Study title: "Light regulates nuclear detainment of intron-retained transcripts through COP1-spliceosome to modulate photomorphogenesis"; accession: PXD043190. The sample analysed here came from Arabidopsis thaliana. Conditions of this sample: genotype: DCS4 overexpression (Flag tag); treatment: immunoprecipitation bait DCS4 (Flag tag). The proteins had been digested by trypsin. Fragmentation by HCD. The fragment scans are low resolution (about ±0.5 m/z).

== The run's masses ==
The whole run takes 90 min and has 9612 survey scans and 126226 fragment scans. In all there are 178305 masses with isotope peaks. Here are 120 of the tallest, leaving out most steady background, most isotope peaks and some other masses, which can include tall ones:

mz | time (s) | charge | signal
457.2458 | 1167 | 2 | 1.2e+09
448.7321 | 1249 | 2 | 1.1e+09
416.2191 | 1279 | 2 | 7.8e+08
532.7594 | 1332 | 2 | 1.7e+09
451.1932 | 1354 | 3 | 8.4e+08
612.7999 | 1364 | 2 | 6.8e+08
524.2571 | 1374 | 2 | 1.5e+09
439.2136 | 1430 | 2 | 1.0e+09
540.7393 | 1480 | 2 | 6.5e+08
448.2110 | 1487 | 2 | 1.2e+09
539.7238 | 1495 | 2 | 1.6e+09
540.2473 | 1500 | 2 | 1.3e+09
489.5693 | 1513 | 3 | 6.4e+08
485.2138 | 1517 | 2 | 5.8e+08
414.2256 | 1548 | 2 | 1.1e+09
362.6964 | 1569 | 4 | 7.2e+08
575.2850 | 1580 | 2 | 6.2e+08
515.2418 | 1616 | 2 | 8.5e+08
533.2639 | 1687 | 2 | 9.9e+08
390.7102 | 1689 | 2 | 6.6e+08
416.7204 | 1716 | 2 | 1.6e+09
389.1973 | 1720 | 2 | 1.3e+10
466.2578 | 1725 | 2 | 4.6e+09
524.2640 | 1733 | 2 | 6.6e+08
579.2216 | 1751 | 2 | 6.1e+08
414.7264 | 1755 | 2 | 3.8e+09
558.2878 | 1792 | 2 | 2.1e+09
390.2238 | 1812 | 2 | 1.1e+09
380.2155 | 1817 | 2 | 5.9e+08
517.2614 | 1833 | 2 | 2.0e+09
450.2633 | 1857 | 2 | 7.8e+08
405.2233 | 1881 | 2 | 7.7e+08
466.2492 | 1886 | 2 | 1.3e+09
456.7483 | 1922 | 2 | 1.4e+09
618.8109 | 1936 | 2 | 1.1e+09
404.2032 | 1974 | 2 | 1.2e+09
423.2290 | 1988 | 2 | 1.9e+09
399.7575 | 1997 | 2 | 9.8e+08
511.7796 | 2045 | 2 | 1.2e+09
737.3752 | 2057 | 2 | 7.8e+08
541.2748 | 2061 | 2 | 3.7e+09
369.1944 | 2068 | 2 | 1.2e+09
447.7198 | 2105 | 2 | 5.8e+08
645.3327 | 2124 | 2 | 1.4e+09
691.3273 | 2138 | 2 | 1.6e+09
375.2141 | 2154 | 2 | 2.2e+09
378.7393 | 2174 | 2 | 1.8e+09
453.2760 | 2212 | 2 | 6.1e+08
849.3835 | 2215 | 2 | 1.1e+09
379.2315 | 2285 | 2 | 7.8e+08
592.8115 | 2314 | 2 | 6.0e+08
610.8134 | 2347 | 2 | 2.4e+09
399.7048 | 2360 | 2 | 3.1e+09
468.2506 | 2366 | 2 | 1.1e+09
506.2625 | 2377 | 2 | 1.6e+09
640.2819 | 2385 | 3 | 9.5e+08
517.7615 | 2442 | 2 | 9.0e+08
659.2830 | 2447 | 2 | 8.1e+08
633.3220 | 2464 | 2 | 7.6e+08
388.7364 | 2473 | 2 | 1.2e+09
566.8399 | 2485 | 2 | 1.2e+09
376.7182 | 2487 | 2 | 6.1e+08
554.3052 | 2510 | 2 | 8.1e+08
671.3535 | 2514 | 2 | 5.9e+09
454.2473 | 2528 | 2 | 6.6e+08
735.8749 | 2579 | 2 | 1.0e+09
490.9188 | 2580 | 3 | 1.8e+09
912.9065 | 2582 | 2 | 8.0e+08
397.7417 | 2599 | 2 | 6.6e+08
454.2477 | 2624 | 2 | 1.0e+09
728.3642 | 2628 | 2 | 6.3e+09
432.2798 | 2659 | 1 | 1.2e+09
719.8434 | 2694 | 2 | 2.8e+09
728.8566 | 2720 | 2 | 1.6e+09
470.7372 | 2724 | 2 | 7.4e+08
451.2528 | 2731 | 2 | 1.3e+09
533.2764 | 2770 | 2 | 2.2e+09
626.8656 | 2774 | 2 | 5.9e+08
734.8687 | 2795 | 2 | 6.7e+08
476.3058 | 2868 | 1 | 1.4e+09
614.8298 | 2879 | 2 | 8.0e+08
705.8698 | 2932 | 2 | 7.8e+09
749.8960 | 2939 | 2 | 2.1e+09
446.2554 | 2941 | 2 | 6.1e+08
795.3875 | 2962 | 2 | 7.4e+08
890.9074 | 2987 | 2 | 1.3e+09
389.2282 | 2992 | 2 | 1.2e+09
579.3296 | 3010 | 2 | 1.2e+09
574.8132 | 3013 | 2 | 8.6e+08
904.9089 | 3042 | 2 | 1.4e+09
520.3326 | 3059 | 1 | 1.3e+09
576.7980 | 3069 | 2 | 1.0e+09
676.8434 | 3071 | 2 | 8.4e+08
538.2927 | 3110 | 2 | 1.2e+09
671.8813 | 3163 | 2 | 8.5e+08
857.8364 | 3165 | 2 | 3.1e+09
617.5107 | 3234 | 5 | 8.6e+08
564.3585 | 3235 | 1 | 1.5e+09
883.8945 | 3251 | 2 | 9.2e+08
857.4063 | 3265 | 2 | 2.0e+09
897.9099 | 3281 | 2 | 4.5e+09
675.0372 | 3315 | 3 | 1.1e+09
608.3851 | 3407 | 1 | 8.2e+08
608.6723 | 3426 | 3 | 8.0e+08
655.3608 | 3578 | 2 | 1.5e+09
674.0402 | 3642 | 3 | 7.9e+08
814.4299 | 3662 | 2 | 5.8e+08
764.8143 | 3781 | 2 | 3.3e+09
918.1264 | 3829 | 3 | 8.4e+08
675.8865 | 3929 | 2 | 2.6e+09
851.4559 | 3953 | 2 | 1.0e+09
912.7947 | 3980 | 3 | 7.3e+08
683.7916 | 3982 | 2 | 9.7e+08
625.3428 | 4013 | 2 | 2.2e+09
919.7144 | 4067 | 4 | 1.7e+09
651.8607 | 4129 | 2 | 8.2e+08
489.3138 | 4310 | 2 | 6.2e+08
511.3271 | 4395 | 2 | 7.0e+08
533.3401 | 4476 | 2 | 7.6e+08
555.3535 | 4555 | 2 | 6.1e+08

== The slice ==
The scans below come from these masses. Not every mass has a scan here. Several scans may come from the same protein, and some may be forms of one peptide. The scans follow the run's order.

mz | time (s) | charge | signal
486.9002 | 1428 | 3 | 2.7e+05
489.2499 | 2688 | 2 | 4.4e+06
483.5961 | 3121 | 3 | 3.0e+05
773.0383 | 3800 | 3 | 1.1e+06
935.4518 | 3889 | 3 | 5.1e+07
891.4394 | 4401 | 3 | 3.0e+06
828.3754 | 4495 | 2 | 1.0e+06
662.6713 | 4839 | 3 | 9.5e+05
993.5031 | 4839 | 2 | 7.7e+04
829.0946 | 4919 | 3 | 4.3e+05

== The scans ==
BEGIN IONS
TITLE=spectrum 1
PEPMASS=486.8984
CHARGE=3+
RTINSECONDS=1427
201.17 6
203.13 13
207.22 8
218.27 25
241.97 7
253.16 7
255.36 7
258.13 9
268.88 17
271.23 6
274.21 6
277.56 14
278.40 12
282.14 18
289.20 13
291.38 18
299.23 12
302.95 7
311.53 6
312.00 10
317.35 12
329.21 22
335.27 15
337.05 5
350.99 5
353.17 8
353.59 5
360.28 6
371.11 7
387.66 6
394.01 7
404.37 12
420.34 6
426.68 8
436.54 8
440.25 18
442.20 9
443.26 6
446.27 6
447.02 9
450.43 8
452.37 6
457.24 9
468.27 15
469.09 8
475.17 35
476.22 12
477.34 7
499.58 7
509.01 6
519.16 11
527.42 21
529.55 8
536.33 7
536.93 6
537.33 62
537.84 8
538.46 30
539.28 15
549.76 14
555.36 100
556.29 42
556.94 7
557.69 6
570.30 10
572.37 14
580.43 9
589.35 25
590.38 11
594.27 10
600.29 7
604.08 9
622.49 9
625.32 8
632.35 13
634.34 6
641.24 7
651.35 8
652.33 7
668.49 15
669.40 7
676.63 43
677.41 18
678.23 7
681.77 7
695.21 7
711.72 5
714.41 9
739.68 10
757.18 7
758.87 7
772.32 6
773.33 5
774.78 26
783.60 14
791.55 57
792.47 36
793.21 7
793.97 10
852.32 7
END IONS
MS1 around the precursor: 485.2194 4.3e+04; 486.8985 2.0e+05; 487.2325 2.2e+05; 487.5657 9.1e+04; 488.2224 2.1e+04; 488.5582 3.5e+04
Ranked matches:
#1 GHSADSLDSNASVAK | 0.99
Source protein: Ribonuclease E/G-like protein, chloroplastic (RNE, F4IV66)
Fragment annotation: 555.36 b6, 537.33 b6-H2O, 791.55 y8, 676.63 y7, 556.29 b6 iso1, 792.47 y8 iso1, 475.17 y5, 589.35 y6 or y12^2+, 218.27 y2, 282.14 b3, 668.49 b7, 468.27 b5, 317.35 y3, 476.22 y5 iso1, 404.37 y4, 353.17 b4, 669.40 b7 iso1

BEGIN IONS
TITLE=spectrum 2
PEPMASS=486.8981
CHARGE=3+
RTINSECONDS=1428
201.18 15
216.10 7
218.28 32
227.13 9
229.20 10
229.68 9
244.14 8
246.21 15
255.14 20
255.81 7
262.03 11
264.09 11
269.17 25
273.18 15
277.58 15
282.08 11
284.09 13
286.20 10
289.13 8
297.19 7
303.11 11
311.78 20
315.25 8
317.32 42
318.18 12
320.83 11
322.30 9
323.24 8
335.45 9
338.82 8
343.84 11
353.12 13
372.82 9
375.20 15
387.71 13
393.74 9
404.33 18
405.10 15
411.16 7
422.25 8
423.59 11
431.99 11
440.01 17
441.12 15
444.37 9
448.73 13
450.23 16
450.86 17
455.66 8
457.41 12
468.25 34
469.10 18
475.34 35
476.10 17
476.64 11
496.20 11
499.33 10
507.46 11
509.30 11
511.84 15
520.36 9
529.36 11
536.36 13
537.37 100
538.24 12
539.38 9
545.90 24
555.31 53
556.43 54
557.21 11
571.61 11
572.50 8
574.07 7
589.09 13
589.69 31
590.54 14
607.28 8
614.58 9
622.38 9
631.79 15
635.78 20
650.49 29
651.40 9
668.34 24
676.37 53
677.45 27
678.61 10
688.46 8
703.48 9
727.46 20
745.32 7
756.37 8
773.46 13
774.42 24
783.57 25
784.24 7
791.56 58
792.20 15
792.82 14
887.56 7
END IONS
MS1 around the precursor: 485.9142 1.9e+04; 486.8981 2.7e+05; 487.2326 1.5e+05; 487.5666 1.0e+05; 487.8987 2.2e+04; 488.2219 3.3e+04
Same precursor as scan 1 and at about the same time. The peaks in common include that scan's b6, b7, y2, y3, y4, y5, y7 and y8.
Ranked matches:
#1 GHSADSLDSNASVAK | 0.99
Source protein: Ribonuclease E/G-like protein, chloroplastic (RNE, F4IV66)
Fragment annotation: 537.37 b6-H2O, 791.56 y8, 676.37 y7, 555.31 b6, 317.32 y3, 475.34 y5, 468.25 b5, 218.28 y2, 589.69 y12^2+, 677.45 y7 iso1, 668.34 b7, 404.33 y4, 450.23 b5-H2O, 201.18 y2-NH3, 538.24 b6-H2O iso1, 457.41 y5-H2O, 338.82 y7^2+, 887.56 y9-NH3

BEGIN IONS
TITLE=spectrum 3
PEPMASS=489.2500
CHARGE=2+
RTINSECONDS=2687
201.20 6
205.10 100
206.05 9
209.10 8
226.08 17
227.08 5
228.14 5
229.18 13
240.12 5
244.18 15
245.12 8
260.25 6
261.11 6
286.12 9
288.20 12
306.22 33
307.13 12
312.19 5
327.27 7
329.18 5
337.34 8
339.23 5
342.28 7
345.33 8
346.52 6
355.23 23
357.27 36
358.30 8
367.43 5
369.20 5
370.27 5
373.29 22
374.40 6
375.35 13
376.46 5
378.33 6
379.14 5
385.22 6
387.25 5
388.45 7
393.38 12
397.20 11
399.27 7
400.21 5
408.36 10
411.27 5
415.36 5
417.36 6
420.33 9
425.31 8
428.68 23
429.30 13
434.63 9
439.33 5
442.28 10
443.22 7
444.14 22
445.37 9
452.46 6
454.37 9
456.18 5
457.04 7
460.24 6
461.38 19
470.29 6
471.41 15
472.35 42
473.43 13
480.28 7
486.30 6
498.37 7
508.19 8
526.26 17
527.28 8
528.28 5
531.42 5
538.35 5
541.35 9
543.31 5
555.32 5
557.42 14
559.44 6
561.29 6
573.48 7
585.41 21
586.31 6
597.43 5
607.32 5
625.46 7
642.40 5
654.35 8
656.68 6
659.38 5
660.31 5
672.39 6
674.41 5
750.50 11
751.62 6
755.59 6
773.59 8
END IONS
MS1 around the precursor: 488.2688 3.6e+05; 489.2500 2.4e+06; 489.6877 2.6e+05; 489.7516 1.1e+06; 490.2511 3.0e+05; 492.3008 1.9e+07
Ranked matches:
#1 DKEVISTW | 0.98
Source protein: Pyruvate kinase (At3g52990, Q94KE3)
Fragment annotation: 205.10 y1, 472.35 b4, 306.22 y2, 355.23 b3-H2O, 373.29 b3, 585.41 b5, 244.18 b2, 557.42 a5, 473.43 b4 iso1, 288.20 y2-H2O, 393.38 y3, 454.37 b4-H2O, 345.33 a3, 586.31 b5 iso1, 672.39 b6, 374.40 b3 iso1

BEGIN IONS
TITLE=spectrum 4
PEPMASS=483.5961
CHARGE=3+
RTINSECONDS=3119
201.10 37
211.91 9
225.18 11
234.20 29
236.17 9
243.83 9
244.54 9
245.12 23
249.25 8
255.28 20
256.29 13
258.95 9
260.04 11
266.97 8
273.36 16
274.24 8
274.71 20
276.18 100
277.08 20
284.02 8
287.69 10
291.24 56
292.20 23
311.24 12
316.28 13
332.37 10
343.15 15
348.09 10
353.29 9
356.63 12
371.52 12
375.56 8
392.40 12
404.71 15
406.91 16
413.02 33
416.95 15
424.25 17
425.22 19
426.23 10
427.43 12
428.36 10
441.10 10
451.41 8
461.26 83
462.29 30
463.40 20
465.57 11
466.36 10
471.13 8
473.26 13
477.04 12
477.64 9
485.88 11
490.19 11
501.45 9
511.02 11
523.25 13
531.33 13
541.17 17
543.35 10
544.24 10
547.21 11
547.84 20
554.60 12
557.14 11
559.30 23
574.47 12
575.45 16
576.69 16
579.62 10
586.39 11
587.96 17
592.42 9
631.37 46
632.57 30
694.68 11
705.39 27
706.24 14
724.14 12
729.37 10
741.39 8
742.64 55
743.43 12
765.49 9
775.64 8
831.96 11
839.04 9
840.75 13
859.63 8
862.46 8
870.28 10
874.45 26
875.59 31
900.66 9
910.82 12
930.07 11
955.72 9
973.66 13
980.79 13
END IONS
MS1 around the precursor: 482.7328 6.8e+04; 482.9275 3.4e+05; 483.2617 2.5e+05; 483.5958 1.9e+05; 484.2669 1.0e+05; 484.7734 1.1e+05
Ranked matches:
#1 TVFQVDQGLGIGSK | 0.99
Source protein: Protein TOC75-3, chloroplastic (TOC75-3, Q9STE8)
Fragment annotation: 461.26 y5, 291.24 y3, 631.37 y7, 201.10 b2, 462.29 y5 iso1, 234.20 y2, 874.45 y9, 523.25 b10^2+, 316.28 y7^2+, 348.09 b3

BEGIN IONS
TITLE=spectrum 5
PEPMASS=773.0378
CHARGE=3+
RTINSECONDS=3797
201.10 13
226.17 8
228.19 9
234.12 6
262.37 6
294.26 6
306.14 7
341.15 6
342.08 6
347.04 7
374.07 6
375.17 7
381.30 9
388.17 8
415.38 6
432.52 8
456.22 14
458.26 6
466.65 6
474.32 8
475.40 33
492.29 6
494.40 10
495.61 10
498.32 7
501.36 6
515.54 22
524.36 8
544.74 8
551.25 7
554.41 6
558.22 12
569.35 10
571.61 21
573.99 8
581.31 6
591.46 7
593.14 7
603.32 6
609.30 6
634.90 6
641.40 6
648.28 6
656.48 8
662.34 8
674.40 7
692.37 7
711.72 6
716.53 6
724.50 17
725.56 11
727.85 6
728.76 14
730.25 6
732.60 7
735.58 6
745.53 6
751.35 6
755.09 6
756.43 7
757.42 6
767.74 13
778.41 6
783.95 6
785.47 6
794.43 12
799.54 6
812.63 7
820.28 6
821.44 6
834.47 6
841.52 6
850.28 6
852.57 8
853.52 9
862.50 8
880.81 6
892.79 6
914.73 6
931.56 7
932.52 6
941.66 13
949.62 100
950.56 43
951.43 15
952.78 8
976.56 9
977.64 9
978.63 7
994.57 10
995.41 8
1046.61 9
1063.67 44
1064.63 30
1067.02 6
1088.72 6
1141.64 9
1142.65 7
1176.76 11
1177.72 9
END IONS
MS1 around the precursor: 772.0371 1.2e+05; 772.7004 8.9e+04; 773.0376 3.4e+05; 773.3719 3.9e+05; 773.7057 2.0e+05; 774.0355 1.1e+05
Ranked matches:
#1 SLM(ox)GSVTTSNFLNPQDDLSFK | 0.99
Source protein: Protein TOC75-3, chloroplastic (TOC75-3, Q9STE8)
Fragment annotation: 949.62 y8, 1063.67 y9, 950.56 y8 iso1, 475.40 y8^2+, 1064.63 y9 iso1, 571.61 b11^2+, 724.50 y6, 201.10 b2, 1176.76 y10, 994.57 b10, 494.40 y4, 1141.64 b11, 1177.72 y10 iso1, 381.30 y3, 1046.61 y9-NH3, 976.56 b10-H2O or y18-H2O^2+, 474.32 b5-H2O, 852.57 y7, 862.50 b9-H2O, 995.41 b10 iso1, 674.40 b7-H2O, 931.56 y8-H2O, 692.37 b7, 1142.65 b11 iso1, 492.29 b5, 294.26 y2

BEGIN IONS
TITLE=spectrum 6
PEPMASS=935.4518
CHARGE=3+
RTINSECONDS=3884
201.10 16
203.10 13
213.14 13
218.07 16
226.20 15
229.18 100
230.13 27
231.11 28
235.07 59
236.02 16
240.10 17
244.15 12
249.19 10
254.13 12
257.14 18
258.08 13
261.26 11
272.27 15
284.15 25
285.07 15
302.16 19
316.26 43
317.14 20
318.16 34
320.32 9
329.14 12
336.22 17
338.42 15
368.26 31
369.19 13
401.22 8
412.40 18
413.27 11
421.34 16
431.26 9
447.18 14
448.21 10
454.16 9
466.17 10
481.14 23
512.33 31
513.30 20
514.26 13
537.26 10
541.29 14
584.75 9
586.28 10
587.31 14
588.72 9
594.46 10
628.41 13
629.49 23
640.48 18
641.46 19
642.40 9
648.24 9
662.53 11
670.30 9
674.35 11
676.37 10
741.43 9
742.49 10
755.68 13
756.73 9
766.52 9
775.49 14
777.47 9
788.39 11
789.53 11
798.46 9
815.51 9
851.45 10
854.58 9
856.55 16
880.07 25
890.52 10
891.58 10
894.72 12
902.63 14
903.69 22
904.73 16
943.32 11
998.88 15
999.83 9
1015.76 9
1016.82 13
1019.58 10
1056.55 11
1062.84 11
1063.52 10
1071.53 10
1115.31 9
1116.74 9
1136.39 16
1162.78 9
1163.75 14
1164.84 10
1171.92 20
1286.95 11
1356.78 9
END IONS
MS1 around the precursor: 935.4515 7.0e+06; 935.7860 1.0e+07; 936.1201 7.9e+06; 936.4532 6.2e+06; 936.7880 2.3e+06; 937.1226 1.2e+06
Ranked matches: no reliable match

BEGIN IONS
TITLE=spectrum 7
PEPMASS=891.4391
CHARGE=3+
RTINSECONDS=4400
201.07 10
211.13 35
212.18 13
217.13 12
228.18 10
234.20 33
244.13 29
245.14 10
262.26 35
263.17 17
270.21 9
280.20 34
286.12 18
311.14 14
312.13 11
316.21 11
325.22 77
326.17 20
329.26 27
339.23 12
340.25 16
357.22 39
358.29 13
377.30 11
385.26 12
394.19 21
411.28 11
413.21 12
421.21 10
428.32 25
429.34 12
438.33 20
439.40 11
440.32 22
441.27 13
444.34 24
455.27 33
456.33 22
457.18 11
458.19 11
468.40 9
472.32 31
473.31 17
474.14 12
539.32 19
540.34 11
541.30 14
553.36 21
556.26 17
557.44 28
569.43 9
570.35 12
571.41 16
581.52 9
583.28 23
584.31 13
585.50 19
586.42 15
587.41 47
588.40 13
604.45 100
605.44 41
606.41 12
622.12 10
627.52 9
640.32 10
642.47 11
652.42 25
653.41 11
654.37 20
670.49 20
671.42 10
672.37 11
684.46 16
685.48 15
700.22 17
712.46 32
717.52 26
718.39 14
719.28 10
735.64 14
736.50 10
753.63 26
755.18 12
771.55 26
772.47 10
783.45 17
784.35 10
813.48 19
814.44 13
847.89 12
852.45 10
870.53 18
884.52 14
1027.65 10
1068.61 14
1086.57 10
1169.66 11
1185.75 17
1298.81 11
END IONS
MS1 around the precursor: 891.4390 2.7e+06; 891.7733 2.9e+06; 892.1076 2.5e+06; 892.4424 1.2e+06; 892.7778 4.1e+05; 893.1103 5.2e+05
Ranked matches:
#1 ADGLVTLTPNQDQEASSEVLPINFN | 0.90
Source protein: Pyruvate kinase (At3g52990, Q94KE3)
Fragment annotation: 604.45 y5, 605.44 y5 iso1, 357.22 b4, 262.26 y2-H2O, 280.20 y2, 244.13 b3, 557.44 b6, 329.26 a4, 717.52 y6, 771.55 b8, 652.42 b7-H2O, 428.32 a5, 394.19 y3, 438.33 b5-H2O, 670.49 b7, 718.39 y6 iso1, 358.29 b4 iso1, 339.23 b4-H2O, 653.41 b7-H2O iso1, 642.47 a7, 772.47 b8 iso1, 671.42 b7 iso1

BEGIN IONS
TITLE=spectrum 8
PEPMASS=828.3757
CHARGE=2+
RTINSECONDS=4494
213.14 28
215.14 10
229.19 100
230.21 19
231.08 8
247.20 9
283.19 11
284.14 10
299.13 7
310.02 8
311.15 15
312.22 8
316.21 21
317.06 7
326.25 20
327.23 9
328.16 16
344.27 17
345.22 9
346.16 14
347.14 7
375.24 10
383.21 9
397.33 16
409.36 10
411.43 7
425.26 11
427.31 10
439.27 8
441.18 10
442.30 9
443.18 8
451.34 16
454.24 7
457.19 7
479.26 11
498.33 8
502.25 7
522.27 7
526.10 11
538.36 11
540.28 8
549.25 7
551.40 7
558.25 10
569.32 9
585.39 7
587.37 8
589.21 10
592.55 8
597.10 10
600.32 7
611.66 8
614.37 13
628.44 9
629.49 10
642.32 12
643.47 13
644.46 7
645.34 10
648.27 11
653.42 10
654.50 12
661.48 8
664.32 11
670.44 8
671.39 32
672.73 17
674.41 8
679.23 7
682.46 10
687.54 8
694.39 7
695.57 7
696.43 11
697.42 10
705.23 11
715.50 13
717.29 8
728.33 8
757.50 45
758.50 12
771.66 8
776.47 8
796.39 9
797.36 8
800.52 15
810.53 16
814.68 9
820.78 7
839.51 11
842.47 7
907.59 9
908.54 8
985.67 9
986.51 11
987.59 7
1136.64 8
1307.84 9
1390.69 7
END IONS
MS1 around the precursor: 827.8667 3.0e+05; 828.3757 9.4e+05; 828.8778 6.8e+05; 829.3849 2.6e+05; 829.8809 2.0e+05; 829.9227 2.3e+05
Ranked matches:
#1 TEDPDLPAFYYDPL | 0.99
Source protein: Pre-mRNA-processing-splicing factor 8A (PRP8A, Q9SSD2) (or a close relative)
Fragment annotation: 229.19 y2, 671.39 b6, 213.14 b2-H2O, 326.25 y3-H2O, 344.27 y3, 328.16 b3-H2O, 346.16 b3, 643.47 a6, 425.26 b4-H2O, 986.51 b9, 839.51 b8, 558.25 b5, 653.42 b6-H2O, 985.67 y8, 540.28 b5-H2O, 670.44 y5, 987.59 b9 iso1

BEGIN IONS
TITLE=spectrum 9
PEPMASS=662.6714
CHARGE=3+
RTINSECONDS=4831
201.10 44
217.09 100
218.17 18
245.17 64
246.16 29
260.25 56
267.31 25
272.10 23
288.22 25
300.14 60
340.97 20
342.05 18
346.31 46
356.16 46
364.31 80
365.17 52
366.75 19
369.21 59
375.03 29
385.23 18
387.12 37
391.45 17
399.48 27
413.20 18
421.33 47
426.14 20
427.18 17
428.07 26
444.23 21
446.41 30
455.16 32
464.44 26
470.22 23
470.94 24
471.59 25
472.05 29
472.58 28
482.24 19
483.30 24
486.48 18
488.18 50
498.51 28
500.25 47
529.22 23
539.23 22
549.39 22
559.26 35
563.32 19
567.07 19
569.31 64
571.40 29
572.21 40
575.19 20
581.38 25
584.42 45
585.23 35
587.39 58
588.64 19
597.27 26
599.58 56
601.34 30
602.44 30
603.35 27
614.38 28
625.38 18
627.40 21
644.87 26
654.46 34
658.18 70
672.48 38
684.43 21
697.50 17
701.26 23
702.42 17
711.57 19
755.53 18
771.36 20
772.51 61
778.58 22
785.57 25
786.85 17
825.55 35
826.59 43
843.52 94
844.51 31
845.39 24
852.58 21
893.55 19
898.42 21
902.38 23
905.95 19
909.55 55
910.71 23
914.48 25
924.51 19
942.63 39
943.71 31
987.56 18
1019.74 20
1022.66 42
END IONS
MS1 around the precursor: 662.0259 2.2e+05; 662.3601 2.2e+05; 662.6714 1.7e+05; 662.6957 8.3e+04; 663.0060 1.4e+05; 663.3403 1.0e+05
Ranked matches:
#1 AEATDVANAVLDGSDAILLGA | 0.99
Source protein: Pyruvate kinase (At3g52990, Q94KE3)
Fragment annotation: 843.52 b9, 658.18 b14^2+, 772.51 b8, 587.39 b6, 260.25 y3, 488.18 b5, 201.10 b2, 942.63 b10, 672.48 y7, 844.51 b9 iso1, 472.05 b10^2+, 614.38 b13^2+, 272.10 b3, 486.48 y5

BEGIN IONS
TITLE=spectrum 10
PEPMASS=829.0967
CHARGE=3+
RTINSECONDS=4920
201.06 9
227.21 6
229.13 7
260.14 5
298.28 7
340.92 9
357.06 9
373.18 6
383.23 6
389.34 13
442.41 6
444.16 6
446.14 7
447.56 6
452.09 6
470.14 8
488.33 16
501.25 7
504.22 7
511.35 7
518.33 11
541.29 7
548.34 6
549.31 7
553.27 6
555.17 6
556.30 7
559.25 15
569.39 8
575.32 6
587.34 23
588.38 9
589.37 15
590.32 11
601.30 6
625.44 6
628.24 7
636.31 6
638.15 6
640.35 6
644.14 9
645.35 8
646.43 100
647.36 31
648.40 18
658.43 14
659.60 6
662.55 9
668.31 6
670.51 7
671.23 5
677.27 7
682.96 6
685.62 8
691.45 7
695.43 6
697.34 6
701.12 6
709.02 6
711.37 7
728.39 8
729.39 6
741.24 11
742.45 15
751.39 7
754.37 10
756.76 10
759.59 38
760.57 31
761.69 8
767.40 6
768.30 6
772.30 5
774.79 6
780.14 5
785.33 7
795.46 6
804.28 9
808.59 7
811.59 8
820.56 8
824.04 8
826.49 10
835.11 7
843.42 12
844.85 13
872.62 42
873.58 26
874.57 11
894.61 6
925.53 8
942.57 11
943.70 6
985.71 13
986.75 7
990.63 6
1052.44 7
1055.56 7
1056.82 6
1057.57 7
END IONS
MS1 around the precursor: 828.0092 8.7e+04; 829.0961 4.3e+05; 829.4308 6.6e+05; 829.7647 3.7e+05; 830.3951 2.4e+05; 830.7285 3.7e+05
Against scan 9, the neutral mass is about 499.28 Da heavier. The peaks in common include that scan's b2, b5, b6, b9 and b10. Moved by the same mass: scan 9's y3 to 759.59 (y7 here), y5 to 985.71 (y9 here).
Ranked matches:
#1 AEATDVANAVLDGSDAILLGAETLR | 0.99
Source protein: Pyruvate kinase (At3g52990, Q94KE3)
Fragment annotation: 646.43 y6, 872.62 y8, 759.59 y7, 647.36 y6 iso1, 873.58 y8 iso1, 587.34 b6, 488.33 b5, 589.37 y5, 658.43 b7 or y13^2+, 389.34 y3, 985.71 y9, 843.42 b9, 518.33 y4, 942.57 b10, 754.37 b8-H2O, 826.49 b9-NH3, 201.06 b2, 588.38 b6 iso1, 925.53 b10-NH3, 569.39 b6-H2O, 1055.56 b11, 986.75 y9 iso1, 943.70 b10 iso1, 1056.82 y10, 373.18 b4, 640.35 b7-H2O

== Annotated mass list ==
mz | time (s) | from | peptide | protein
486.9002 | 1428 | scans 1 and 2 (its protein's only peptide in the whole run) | GHSADSLDSNASVAK | RNE (rests on one peptide)
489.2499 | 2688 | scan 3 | DKEVISTW | Pyruvate kinase (Q94KE3)
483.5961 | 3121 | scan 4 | TVFQVDQGLGIGSK | TOC75-3
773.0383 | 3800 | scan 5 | SLM(ox)GSVTTSNFLNPQDDLSFK | TOC75-3
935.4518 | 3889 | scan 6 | unknown | -
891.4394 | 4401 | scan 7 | ADGLVTLTPNQDQEASSEVLPINFN | Pyruvate kinase (Q94KE3)
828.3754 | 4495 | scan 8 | TEDPDLPAFYYDPL | PRP8A (or a close relative)
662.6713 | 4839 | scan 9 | AEATDVANAVLDGSDAILLGA | Pyruvate kinase (Q94KE3)
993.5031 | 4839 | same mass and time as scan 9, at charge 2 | AEATDVANAVLDGSDAILLGA | Pyruvate kinase (Q94KE3)
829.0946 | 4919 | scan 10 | AEATDVANAVLDGSDAILLGAETLR | Pyruvate kinase (Q94KE3)

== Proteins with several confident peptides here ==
- Scans 3, 7, 9 and 10: 4 peptides of Pyruvate kinase (At3g52990, Q94KE3). These scans cover residues 112-136, 208-215 and 328-352 of its 527 residues.
- Scans 4 and 5: 2 peptides of Protein TOC75-3, chloroplastic (TOC75-3, Q9STE8). These scans cover residues 493-513 and 651-664 of its 818 residues.